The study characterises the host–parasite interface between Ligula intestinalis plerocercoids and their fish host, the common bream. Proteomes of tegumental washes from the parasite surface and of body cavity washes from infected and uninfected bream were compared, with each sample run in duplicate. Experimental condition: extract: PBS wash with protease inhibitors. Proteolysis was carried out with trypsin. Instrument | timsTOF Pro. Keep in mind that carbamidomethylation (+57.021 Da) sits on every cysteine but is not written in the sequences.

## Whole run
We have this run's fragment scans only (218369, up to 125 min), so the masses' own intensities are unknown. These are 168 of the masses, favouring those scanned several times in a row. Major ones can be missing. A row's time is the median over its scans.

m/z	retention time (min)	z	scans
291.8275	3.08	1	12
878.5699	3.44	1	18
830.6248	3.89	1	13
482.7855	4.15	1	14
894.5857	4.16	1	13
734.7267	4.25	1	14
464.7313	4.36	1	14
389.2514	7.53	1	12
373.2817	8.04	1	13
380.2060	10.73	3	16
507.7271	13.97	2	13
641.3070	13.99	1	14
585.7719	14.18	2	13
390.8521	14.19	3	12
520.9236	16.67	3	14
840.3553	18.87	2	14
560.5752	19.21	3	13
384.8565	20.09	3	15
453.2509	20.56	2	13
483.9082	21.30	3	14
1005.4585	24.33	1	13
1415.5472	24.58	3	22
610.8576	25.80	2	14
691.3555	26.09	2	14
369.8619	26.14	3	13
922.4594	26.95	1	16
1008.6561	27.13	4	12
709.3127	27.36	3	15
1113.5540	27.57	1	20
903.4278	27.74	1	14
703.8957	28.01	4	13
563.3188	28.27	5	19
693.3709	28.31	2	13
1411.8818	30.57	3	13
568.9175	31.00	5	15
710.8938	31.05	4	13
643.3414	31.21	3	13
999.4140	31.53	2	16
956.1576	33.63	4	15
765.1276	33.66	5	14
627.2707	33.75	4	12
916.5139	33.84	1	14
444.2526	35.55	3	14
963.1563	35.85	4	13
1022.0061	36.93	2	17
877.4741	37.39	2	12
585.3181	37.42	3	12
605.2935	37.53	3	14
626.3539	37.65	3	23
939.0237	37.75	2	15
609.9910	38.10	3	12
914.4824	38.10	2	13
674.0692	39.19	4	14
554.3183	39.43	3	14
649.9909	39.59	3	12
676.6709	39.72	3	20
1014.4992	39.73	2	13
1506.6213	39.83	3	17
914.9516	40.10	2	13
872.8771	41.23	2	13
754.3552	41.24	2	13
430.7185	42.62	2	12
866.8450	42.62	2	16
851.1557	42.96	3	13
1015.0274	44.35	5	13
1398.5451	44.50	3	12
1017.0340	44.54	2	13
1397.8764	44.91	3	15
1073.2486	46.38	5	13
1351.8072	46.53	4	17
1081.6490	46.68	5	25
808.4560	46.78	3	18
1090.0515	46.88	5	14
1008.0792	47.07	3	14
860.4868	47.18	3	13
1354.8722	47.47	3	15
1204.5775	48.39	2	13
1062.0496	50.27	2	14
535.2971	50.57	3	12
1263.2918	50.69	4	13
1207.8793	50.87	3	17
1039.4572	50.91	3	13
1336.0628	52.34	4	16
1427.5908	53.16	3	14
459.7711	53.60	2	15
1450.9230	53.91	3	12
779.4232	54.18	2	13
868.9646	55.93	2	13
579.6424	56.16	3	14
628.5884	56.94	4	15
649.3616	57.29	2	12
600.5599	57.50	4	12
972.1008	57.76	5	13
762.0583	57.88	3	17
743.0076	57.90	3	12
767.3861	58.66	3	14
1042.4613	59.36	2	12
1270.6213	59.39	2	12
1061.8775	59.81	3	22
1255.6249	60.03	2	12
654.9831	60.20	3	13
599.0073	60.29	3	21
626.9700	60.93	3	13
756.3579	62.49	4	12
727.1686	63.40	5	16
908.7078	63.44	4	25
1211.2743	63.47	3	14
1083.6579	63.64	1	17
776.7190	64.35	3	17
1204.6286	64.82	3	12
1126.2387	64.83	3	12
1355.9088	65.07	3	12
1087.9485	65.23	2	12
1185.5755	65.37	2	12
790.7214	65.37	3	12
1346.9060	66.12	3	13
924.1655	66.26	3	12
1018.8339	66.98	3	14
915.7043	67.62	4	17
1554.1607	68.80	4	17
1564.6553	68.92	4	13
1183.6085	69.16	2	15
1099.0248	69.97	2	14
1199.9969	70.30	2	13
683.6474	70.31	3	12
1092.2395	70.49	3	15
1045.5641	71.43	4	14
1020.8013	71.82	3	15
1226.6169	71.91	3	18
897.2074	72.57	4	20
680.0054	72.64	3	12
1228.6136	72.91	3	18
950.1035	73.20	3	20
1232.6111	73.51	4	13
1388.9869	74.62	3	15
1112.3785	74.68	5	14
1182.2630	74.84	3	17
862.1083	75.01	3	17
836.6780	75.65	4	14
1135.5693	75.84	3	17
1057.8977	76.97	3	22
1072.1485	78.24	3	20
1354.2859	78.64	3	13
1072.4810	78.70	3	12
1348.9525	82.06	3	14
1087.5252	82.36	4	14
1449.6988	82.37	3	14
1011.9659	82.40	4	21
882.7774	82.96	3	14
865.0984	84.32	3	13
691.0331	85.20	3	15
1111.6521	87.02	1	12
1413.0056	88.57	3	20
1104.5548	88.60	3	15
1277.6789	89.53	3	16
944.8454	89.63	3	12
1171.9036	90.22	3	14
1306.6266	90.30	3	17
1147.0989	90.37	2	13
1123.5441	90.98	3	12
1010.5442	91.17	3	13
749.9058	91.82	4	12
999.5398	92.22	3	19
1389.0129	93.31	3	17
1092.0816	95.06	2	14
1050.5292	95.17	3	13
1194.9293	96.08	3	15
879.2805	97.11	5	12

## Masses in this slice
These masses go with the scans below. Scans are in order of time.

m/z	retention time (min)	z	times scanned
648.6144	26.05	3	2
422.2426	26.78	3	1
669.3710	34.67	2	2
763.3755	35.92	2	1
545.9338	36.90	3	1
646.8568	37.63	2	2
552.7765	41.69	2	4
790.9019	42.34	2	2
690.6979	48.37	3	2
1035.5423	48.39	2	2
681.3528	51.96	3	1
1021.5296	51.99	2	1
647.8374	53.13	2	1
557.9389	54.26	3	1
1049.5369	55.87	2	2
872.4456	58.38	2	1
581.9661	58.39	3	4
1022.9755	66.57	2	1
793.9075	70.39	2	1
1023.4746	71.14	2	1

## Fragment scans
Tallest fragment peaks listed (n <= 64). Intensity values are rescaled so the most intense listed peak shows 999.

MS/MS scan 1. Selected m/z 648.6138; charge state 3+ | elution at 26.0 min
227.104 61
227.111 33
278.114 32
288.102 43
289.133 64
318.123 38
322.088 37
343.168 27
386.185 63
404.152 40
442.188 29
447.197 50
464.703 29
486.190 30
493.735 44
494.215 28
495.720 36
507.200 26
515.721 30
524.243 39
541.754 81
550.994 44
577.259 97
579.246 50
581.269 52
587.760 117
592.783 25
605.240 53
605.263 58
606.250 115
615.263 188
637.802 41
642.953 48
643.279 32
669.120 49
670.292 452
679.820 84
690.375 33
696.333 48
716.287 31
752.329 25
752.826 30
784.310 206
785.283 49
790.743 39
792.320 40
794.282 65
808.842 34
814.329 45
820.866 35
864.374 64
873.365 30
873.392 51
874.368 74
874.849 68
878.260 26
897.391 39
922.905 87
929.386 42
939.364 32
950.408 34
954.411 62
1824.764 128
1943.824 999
Fragment assignments: 784.310 = y6; 897.391 = y7; 954.411 = y8; 541.754 = y9²⁺; 670.292 = y11²⁺; 808.842 = y13²⁺; 442.188 = b4; 605.263 = b5; 495.720 = b8²⁺; 318.123 = y2-NH3; 515.721 = b9-NH3²⁺; 577.259 = a5; 642.953 = precursor-NH3³⁺; 1943.824 = precursor; 386.185 = internal PCK
Leading candidate: SPE[Methyl]NYPCKGLDGNYCR (prob. 0.35)

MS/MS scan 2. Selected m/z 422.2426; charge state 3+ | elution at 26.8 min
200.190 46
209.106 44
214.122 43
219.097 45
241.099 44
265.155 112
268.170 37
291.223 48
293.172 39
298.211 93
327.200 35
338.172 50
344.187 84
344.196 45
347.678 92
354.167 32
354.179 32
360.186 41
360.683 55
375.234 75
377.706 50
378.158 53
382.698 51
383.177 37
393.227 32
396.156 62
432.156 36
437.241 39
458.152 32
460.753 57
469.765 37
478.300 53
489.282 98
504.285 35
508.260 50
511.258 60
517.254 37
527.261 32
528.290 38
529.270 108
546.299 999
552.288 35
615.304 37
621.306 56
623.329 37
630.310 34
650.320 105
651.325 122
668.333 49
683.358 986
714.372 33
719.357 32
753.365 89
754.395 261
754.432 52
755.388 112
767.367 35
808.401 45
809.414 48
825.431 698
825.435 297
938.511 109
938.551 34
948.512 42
Fragment assignments: 375.234 = y3; 489.282 = y4; 546.299 = y5; 683.358 = y6; 754.395 = y7; 377.706 = y7²⁺; 825.431 = y8; 938.511 = y9; 469.765 = y9²⁺; 214.122 = b2; 327.200 = b3; 528.290 = y5-H2O; 529.270 = y5-NH3; 808.401 = y8-NH3; 460.753 = y9-H2O²⁺; 437.241 = b9-NH3²⁺; 298.211 = internal IIA; 393.227 = internal IAAH
Leading candidate: NVIIAAHGNSLR (prob. 0.99)

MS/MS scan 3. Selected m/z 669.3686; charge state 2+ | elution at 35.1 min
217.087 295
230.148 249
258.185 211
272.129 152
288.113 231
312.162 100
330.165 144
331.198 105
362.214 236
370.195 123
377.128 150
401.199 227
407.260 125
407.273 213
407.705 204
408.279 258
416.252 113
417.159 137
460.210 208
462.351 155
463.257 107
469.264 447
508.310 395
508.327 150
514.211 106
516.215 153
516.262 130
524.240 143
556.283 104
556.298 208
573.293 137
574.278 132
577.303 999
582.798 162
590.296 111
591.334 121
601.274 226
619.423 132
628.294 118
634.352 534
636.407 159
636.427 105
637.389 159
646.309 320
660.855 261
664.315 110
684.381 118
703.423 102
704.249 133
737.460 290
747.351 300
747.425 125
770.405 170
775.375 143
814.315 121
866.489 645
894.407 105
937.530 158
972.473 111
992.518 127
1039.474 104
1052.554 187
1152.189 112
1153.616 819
Fragment assignments: 407.260 = y3; 508.310 = y4; 636.407 = y5; 737.460 = y6; 937.530 = y8; 469.264 = y8²⁺; 1052.554 = y9; 1153.616 = y10; 577.303 = y10²⁺; 401.199 = b4; 601.274 = b6; 258.185 = a3; 660.855 = precursor-NH3²⁺; 330.165 = internal LTD; 417.159 = internal TDGE[Methyl]
Leading candidate: ALTDGE[Methyl]TKTFLK (prob. 0.85)

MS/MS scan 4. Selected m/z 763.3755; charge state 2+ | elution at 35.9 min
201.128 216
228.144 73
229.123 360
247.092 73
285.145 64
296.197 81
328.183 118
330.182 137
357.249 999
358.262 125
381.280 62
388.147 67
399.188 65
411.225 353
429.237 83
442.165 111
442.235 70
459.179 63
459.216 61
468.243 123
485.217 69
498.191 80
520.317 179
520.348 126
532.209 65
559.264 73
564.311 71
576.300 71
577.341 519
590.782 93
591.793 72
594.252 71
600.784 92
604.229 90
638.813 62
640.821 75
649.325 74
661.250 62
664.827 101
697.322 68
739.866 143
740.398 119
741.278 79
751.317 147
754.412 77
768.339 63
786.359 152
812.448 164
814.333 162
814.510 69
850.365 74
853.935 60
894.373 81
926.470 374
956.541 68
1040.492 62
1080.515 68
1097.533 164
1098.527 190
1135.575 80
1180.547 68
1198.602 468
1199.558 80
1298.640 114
Fragment assignments: 357.249 = y3; 520.317 = y4; 577.341 = y5; 740.398 = y6; 926.470 = y8; 1040.492 = y9; 1097.533 = y10; 649.325 = y12²⁺; 229.123 = b2; 328.183 = b3; 429.237 = b4; 786.359 = b8; 1080.515 = y10-NH3; 1180.547 = y11-H2O; 590.782 = y11-H2O²⁺; 640.821 = y12-NH3²⁺; 411.225 = b4-H2O; 468.243 = b5-H2O; 697.322 = b7-H2O; 768.339 = b8-H2O; 388.147 = internal TGND; 1098.527 = y10 iso1
Leading candidate: EVVTGNDAYGYPIK (prob. 0.99)

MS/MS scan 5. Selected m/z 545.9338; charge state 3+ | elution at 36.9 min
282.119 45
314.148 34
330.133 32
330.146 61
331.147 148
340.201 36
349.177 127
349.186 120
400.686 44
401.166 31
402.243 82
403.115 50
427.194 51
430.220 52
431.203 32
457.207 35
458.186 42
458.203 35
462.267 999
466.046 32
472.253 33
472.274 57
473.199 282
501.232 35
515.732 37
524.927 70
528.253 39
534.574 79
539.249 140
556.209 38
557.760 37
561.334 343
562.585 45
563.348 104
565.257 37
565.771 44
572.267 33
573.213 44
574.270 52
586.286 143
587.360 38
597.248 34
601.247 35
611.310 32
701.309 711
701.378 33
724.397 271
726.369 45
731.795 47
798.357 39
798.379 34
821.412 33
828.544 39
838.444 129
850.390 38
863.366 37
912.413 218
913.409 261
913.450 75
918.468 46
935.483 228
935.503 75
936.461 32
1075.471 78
Fragment assignments: 349.186 = y3; 462.267 = y4; 561.334 = y5; 724.397 = y6; 838.444 = y7; 935.503 = y8; 473.199 = b5; 586.286 = b6; 701.309 = b7; 798.357 = b8; 912.413 = b9; 1075.471 = b10; 821.412 = y7-NH3; 918.468 = y8-NH3; 401.166 = internal GDDL
Leading candidate: KGGDDLDPNYVLSSR (prob. 0.50); else KGGDDLDPNYVISSR (prob. 0.50)
The I/L forms fit the peaks equally well.

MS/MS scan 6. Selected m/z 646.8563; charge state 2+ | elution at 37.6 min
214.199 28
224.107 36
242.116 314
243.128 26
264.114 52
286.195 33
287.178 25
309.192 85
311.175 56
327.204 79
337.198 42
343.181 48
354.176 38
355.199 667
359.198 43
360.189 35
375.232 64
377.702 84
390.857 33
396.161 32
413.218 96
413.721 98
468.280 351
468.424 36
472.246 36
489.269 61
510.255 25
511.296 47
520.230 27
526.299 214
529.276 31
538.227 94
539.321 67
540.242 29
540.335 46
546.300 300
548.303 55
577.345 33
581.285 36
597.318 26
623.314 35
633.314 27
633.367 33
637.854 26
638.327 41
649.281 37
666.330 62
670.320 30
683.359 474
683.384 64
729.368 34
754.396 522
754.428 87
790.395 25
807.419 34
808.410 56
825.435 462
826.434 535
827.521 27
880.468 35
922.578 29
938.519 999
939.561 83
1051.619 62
Relative to scan 2, the neutral mass is about 27.99 Da heavier. Recurring here: scan 2's y3, y5, y6, y7, y7²⁺, y8 and y9. Shifted by that mass: scan 2's b2 to 242.116, b3 to 355.199.
Fragment assignments: 375.232 = y3; 546.300 = y5; 683.359 = y6; 754.396 = y7; 377.702 = y7²⁺; 825.435 = y8; 413.218 = y8²⁺; 938.519 = y9; 526.299 = y10²⁺; 242.116 = b2; 355.199 = b3; 468.280 = b4; 539.321 = b5; 472.246 = y4-NH3; 529.276 = y5-NH3; 666.330 = y6-NH3; 807.419 = y8-H2O; 808.410 = y8-NH3; 224.107 = b2-H2O; 327.204 = a3; 637.854 = precursor-H2O²⁺; 396.161 = internal HGNS; 413.721 = y8²⁺ iso1
Leading candidate: [Formyl]-NVIIAAHGNSLR (prob. 0.85)

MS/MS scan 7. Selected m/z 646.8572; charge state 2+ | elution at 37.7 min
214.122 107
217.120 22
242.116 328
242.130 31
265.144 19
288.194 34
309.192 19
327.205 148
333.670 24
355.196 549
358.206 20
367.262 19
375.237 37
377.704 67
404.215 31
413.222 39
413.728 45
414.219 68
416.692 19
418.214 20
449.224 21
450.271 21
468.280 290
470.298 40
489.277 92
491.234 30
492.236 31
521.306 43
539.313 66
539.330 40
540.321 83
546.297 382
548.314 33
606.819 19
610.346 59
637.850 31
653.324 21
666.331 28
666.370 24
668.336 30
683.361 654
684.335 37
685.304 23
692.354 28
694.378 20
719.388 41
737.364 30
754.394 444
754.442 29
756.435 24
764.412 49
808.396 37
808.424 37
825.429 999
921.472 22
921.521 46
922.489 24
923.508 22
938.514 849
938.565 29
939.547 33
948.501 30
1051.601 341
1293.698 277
Same precursor as scan 6 and at about the same time. Shared peaks include that scan's y3, y5, y6, y7, y7²⁺, y8, y8²⁺ and y9.
Fragment assignments: 375.237 = y3; 489.277 = y4; 546.297 = y5; 683.361 = y6; 754.394 = y7; 377.704 = y7²⁺; 825.429 = y8; 413.222 = y8²⁺; 938.514 = y9; 1051.601 = y10; 242.116 = b2; 355.196 = b3; 468.280 = b4; 539.313 = b5; 610.346 = b6; 358.206 = y3-NH3; 666.331 = y6-NH3; 333.670 = y6-NH3²⁺; 737.364 = y7-NH3; 808.396 = y8-NH3; 404.215 = y8-H2O²⁺; 921.472 = y9-NH3; 450.271 = b4-H2O; 521.306 = b5-H2O; 214.122 = a2; 327.205 = a3; 637.850 = precursor-H2O²⁺
Leading candidate: [Formyl]-NVIIAAHGNSLR (prob. 0.85)

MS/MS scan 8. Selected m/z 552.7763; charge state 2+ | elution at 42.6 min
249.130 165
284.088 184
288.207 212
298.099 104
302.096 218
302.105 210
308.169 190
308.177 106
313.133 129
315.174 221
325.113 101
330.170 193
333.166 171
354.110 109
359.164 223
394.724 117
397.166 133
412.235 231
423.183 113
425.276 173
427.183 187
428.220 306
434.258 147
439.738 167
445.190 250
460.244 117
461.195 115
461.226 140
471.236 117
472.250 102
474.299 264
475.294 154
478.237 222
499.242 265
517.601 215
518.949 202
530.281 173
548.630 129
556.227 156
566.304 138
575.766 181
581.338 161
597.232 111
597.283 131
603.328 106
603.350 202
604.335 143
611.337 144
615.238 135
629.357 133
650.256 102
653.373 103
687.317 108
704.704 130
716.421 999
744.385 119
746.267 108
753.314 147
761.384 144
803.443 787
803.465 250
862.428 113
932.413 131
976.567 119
Fragment assignments: 474.299 = y4; 603.328 = y5; 716.421 = y6; 803.443 = y7; 302.096 = b3; 746.267 = b7; 284.088 = b3-H2O; 445.190 = internal SLED
Leading candidate: DGESLEDLVK (prob. 0.60)

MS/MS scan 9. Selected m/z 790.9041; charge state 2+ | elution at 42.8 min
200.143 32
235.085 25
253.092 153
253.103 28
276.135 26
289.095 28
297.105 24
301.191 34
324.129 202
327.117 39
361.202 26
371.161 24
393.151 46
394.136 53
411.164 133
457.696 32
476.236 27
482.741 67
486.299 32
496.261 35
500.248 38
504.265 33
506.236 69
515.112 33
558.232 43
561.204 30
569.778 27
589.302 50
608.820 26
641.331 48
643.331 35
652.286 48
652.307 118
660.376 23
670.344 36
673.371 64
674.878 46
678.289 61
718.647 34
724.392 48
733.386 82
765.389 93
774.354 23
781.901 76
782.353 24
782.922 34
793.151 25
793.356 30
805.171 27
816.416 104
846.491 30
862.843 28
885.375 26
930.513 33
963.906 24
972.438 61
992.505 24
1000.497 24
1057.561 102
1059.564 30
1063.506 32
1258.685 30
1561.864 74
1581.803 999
Fragment assignments: 589.302 = y5; 816.416 = y7; 1057.561 = y9; 733.386 = y13²⁺; 253.092 = b2; 324.129 = b3; 411.164 = b4; 652.307 = b6; 765.389 = b7; 992.505 = b9; 500.248 = y4-H2O; 724.392 = y13-H2O²⁺; 235.085 = b2-H2O; 393.151 = b4-H2O; 506.236 = b5-H2O; 781.901 = precursor-H2O²⁺
Leading candidate: DHASIQINIAEVDR (prob. 0.99)

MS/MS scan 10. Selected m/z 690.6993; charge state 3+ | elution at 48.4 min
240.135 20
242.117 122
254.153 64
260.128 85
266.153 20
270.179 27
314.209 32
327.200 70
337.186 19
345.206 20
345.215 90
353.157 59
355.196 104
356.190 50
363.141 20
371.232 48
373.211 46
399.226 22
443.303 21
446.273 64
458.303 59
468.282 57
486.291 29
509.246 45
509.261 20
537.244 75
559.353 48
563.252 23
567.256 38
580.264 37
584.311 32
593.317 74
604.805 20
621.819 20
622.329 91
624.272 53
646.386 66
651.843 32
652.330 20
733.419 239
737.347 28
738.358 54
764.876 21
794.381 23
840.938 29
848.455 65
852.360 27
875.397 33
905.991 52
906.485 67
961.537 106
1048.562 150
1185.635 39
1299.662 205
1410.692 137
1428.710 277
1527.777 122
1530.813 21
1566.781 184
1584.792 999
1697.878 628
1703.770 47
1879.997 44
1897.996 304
Fragment assignments: 446.273 = y4; 559.353 = y5; 646.386 = y6; 733.419 = y7; 848.455 = y8; 961.537 = y9; 1048.562 = y10; 1185.635 = y11; 593.317 = y11²⁺; 621.819 = y12²⁺; 1299.662 = y13; 1428.710 = y14; 1527.777 = y15; 1584.792 = y16; 1697.878 = y17; 905.991 = y18²⁺; 1897.996 = y19; 260.128 = b3; 373.211 = b4; 486.291 = b5; 584.311 = y11-H2O²⁺; 1410.692 = y14-H2O; 1566.781 = y16-H2O; 840.938 = y17-NH3²⁺; 1879.997 = y19-H2O; 242.117 = b3-H2O; 355.196 = b4-H2O; 468.282 = b5-H2O; 345.215 = a4; 270.179 = internal IGV; 314.209 = internal SLI; 399.226 = internal IGVE; 906.485 = y18²⁺ iso1
Leading candidate: TASLIGVEGGHSIDSSLGTLR (prob. 0.50); else TASLIGVEGGHSLDSSLGTLR (prob. 0.50)
The I/L forms fit the peaks equally well.

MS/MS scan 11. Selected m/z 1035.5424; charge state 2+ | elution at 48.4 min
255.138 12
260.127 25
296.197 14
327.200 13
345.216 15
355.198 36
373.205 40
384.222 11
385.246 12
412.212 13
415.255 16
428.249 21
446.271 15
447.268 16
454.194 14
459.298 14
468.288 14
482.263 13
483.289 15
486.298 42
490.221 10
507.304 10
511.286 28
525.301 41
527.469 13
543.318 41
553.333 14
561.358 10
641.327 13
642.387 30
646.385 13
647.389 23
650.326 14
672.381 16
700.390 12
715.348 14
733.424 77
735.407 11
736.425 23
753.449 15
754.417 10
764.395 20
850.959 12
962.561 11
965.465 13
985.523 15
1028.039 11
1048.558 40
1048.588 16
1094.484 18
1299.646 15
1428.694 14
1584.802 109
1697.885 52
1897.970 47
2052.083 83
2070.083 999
Fragment assignments: 446.271 = y4; 646.385 = y6; 733.424 = y7; 1048.558 = y10; 1299.646 = y13; 650.326 = y13²⁺; 1428.694 = y14; 764.395 = y15²⁺; 1584.802 = y16; 1697.885 = y17; 1897.970 = y19; 260.127 = b3; 373.205 = b4; 486.298 = b5; 543.318 = b6; 642.387 = b7; 641.327 = y13-H2O²⁺; 355.198 = b4-H2O; 468.288 = b5-H2O; 525.301 = b6-H2O; 345.216 = a4; 2070.083 = precursor; 385.246 = internal ASLI
Leading candidate: TASLIGVEGGHSIDSSLGTLR (prob. 0.50); else TASLIGVEGGHSLDSSLGTLR (prob. 0.50)
The I/L forms fit the peaks equally well.

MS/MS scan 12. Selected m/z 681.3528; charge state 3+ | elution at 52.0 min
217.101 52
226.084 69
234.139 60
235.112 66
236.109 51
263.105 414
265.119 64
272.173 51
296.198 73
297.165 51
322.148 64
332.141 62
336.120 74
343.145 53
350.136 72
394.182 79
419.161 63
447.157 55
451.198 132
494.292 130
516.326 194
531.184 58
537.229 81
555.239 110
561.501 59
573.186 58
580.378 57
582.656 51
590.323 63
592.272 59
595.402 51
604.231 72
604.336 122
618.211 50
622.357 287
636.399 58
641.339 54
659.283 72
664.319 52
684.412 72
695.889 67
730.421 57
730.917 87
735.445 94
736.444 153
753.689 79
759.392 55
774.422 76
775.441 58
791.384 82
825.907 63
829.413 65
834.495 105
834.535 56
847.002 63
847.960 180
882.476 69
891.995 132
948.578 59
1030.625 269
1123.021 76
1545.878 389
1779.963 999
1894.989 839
Fragment assignments: 494.292 = y4; 622.357 = y5; 735.445 = y6; 834.495 = y7; 1030.625 = y9; 1545.878 = y14; 1779.963 = y16; 1894.989 = y17; 263.105 = b2; 350.136 = b3; 604.336 = y5-H2O; 235.112 = a2; 296.198 = internal T[Dehydrated]LV
Leading candidate: FDSFSNEGKT[Dehydrated]LVIQFTVK (prob. 0.75); else FDSFS[Dehydrated]NEGKTLVIQFTVK (prob. 0.05)
Positional isomers that this scan does not fully resolve.

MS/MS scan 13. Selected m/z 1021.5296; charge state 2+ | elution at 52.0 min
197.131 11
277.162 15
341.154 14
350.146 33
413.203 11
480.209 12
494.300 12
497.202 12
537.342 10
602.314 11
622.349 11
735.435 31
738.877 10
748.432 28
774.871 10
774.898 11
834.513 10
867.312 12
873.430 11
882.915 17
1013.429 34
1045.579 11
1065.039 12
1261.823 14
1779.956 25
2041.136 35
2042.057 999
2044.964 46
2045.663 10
Fragment assignments: 494.300 = y4; 622.349 = y5; 735.435 = y6; 834.513 = y7; 1779.956 = y16; 497.202 = b4; 774.898 = b14²⁺; 867.312 = b8-NH3; 2042.057 = precursor
Leading candidate: FDSFSNEGKT[Dehydrated]LVIQFTVK (prob. 0.20); else FDSFS[Dehydrated]NEGKTLVIQFTVK (prob. 0.10); else FDSFSNE[Dehydrated]GKTLVIQFTVK (prob. 0.05)
Positional isomers that this scan does not fully resolve.

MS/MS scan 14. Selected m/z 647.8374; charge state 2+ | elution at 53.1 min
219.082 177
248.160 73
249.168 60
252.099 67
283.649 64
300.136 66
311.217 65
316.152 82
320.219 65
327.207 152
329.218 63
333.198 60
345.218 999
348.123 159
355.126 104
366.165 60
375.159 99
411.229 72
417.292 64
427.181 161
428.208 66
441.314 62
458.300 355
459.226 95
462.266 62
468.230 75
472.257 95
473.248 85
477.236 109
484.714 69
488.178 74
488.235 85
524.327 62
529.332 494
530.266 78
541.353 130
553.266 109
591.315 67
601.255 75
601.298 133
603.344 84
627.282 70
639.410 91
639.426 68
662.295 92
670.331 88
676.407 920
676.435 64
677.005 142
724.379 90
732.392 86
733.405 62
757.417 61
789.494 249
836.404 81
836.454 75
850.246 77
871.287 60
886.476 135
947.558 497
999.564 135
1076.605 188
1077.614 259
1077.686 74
Fragment assignments: 248.160 = y2; 345.218 = y3; 458.300 = y4; 529.332 = y5; 676.407 = y6; 789.494 = y7; 947.558 = y9; 1076.605 = y10; 219.082 = b2; 348.123 = b3; 327.207 = y3-H2O; 488.178 = b5-H2O; 601.255 = b6-H2O
Leading candidate: SMEGTLFAIPTK (prob. 0.99)

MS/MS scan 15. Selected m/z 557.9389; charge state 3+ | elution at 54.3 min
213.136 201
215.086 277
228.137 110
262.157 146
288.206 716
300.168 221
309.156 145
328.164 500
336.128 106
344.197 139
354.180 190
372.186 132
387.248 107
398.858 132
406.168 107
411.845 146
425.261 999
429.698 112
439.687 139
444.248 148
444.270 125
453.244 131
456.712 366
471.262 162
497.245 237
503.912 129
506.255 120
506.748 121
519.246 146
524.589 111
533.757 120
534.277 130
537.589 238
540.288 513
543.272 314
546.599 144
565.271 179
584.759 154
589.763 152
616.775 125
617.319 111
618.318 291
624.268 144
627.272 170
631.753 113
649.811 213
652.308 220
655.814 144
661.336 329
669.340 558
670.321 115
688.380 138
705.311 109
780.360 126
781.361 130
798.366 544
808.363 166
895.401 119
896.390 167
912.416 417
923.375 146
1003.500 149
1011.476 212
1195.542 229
Fragment assignments: 288.206 = y2; 425.261 = y3; 213.136 = y3²⁺; 540.288 = y4; 669.340 = y5; 798.366 = y6; 912.416 = y7; 456.712 = y7²⁺; 1011.476 = y8; 506.255 = y8²⁺; 661.336 = b5; 1003.500 = b8; 652.308 = y5-NH3; 780.360 = y6-H2O; 781.361 = y6-NH3; 895.401 = y7-NH3; 497.245 = y8-H2O²⁺
Leading candidate: [Formyl]-SFLVWVNEEDHLR (prob. 0.80)

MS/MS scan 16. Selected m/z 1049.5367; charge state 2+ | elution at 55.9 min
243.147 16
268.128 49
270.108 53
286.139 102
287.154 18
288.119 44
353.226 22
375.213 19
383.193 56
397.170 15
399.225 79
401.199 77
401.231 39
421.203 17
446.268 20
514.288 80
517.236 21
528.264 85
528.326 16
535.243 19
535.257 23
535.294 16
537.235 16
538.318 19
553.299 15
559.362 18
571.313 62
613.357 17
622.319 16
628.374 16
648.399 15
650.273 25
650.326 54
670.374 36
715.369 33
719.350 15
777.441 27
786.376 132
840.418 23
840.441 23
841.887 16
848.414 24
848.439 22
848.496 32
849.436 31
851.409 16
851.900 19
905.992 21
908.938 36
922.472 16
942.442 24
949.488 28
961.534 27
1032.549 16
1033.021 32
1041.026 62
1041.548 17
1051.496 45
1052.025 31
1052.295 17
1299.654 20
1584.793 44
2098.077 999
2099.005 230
Fragment assignments: 446.268 = y4; 559.362 = y5; 848.439 = y8; 961.534 = y9; 1299.654 = y13; 650.326 = y13²⁺; 1584.793 = y16; 849.436 = y17²⁺; 905.992 = y18²⁺; 949.488 = y19²⁺; 288.119 = b3; 401.199 = b4; 514.288 = b5; 571.313 = b6; 670.374 = b7; 628.374 = y6-H2O; 840.441 = y17-H2O²⁺; 270.108 = b3-H2O; 383.193 = b4-H2O; 553.299 = b6-H2O; 1041.026 = precursor-NH3²⁺; 2098.077 = precursor; 268.128 = internal GVE-H2O; 286.139 = internal GVE
Leading candidate: [Formyl]-TASLIGVEGGHSIDSSLGTLR (prob. 0.60); else [Formyl]-TASLIGVEGGHSLDSSLGTLR (prob. 0.30)
The I/L forms fit the peaks equally well.

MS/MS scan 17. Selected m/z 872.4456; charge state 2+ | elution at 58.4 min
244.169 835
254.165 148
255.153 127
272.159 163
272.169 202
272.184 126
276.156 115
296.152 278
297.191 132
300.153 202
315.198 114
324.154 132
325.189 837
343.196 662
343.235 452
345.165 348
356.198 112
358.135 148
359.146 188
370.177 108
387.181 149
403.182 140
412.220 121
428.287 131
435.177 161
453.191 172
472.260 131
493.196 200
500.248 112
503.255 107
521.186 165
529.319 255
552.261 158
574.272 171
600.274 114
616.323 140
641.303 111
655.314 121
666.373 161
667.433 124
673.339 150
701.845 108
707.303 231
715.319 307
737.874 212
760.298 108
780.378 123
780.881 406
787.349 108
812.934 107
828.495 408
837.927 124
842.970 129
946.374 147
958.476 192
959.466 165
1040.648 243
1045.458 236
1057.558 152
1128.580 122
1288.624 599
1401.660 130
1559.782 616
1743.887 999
Fragment assignments: 244.169 = y2; 343.235 = y3; 529.319 = y4; 666.373 = y5; 958.476 = y7; 1057.558 = y8; 1128.580 = y9; 1288.624 = y10; 1559.782 = y13; 780.378 = y13²⁺; 272.159 = b3; 343.196 = b4; 616.323 = b6; 1401.660 = b12; 325.189 = b4-H2O; 1743.887 = precursor; 435.177 = internal EHW-H2O; 453.191 = internal EHW; 552.261 = internal EHWV
Leading candidate: AISALCAVYEHWVPK (prob. 0.99)

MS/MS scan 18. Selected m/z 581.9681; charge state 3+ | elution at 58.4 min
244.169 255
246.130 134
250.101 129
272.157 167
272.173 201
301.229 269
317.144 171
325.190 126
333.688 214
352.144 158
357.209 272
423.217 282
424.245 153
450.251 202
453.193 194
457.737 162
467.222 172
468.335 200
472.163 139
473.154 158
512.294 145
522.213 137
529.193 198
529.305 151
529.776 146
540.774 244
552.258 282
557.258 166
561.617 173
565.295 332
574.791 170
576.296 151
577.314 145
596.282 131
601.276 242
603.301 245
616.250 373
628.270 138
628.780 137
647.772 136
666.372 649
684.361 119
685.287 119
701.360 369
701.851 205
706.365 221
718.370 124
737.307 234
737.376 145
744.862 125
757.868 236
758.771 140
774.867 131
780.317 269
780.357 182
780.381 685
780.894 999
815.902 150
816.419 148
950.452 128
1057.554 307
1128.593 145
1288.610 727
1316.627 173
Same neutral mass as scan 17, in a different charge state and at about the same time. Recurring here: scan 17's b3, y2, y5, y8, y9, y10 and y13²⁺.
Fragment assignments: 244.169 = y2; 529.305 = y4; 666.372 = y5; 333.688 = y5²⁺; 1057.554 = y8; 1128.593 = y9; 1288.610 = y10; 701.360 = y11²⁺; 780.381 = y13²⁺; 272.157 = b3; 512.294 = y4-NH3; 325.190 = b4-H2O; 576.296 = precursor-NH3³⁺; 552.258 = internal EHWV; 616.250 = internal YEHW
Leading candidate: AISALCAVYEHWVPK (prob. 0.99)

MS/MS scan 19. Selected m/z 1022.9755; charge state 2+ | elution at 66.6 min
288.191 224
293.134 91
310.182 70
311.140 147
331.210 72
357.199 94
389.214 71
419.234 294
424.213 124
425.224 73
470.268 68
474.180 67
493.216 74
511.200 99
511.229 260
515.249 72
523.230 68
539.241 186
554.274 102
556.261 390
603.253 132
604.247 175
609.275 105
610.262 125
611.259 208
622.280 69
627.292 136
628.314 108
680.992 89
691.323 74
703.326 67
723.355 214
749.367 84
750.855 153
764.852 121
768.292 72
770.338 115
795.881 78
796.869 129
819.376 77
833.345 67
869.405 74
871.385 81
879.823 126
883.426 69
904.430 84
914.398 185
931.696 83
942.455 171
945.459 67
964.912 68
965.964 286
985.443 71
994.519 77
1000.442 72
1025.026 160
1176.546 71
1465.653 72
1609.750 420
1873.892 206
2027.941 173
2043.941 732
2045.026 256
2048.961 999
Fragment assignments: 310.182 = y2; 424.213 = y3; 914.398 = y7; 1176.546 = y9; 1873.892 = y16; 965.964 = y17²⁺; 556.261 = b6; 627.292 = b7; 869.405 = b9; 609.275 = b7-H2O; 610.262 = b7-NH3; 723.355 = b8-NH3
Leading candidate: NGPMGVALEVYPDFMNYK (prob. 0.90)

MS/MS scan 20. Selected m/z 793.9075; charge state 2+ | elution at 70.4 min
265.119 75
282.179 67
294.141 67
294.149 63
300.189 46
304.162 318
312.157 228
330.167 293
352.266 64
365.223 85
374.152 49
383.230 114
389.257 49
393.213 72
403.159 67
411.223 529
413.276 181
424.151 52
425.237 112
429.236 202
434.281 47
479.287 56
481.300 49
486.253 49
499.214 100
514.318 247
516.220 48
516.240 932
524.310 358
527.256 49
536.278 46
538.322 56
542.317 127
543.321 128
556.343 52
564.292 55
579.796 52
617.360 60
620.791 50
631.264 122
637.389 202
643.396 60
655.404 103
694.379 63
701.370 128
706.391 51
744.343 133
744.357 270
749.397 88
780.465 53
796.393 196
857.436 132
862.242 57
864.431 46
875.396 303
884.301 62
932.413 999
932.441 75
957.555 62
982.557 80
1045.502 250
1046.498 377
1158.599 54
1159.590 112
Fragment assignments: 304.162 = y2; 516.240 = y4; 631.264 = y5; 744.357 = y6; 875.396 = y7; 932.413 = y8; 1045.502 = y9; 579.796 = y10²⁺; 330.167 = b3; 429.236 = b4; 542.317 = b5; 655.404 = b6; 499.214 = y4-NH3; 312.157 = b3-H2O; 411.223 = b4-H2O; 524.310 = b5-H2O; 637.389 = b6-H2O; 413.276 = internal LSVL
Leading candidate: ELSVLLGMLDPDER (prob. 0.99)

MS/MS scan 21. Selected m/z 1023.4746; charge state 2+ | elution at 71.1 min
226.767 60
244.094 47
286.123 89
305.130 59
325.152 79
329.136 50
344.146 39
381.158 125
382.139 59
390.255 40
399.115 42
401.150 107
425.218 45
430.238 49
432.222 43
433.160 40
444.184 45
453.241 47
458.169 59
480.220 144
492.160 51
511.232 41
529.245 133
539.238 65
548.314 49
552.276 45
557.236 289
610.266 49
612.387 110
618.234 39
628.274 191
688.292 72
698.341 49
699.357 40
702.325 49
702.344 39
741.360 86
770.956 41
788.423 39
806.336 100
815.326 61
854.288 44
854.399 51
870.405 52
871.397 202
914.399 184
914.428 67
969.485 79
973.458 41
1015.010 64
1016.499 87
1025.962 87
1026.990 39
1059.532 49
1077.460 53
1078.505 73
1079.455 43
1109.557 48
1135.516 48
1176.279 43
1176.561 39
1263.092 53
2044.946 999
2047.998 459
Against scan 19, this peptide measures about 1.00 Da heavier. The peaks in common include that scan's y7 and y9. Moved by the same mass: that scan's b9 to 870.405.
Fragment assignments: 702.325 = y5; 914.399 = y7; 1077.460 = y8; 1176.561 = y9; 401.150 = b4; 458.169 = b5; 557.236 = b6; 628.274 = b7; 741.360 = b8; 870.405 = b9; 969.485 = b10; 539.238 = b6-H2O; 610.266 = b7-H2O; 529.245 = a6; 286.123 = internal GPM
Leading candidate: N[Deamidated]GPMGVALEVYPDFMNYK (prob. 0.98)

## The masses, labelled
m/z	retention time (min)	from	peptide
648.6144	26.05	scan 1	SPE[Methyl]NYPCKGLDGNYCR (only a guess)
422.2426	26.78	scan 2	NVIIAAHGNSLR
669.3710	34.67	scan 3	ALTDGE[Methyl]TKTFLK
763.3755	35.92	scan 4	EVVTGNDAYGYPIK
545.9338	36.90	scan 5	KGGDDLDPNYVLSSR (I or L uncertain)
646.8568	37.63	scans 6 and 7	[Formyl]-NVIIAAHGNSLR
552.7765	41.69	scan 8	DGESLEDLVK (uncertain)
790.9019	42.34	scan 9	DHASIQINIAEVDR
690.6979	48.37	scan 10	TASLIGVEGGHSIDSSLGTLR (I or L uncertain)
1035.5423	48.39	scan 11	TASLIGVEGGHSIDSSLGTLR (I or L uncertain)
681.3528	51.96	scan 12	FDSFSNEGKT[Dehydrated]LVIQFTVK (uncertain)
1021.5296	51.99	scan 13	FDSFSNEGKT[Dehydrated]LVIQFTVK (only a guess)
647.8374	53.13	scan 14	SMEGTLFAIPTK
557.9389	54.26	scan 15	[Formyl]-SFLVWVNEEDHLR (uncertain)
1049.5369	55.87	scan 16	[Formyl]-TASLIGVEGGHSIDSSLGTLR (I or L uncertain)
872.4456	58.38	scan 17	AISALCAVYEHWVPK
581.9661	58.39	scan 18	AISALCAVYEHWVPK
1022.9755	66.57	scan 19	NGPMGVALEVYPDFMNYK
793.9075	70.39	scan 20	ELSVLLGMLDPDER
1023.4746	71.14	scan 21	N[Deamidated]GPMGVALEVYPDFMNYK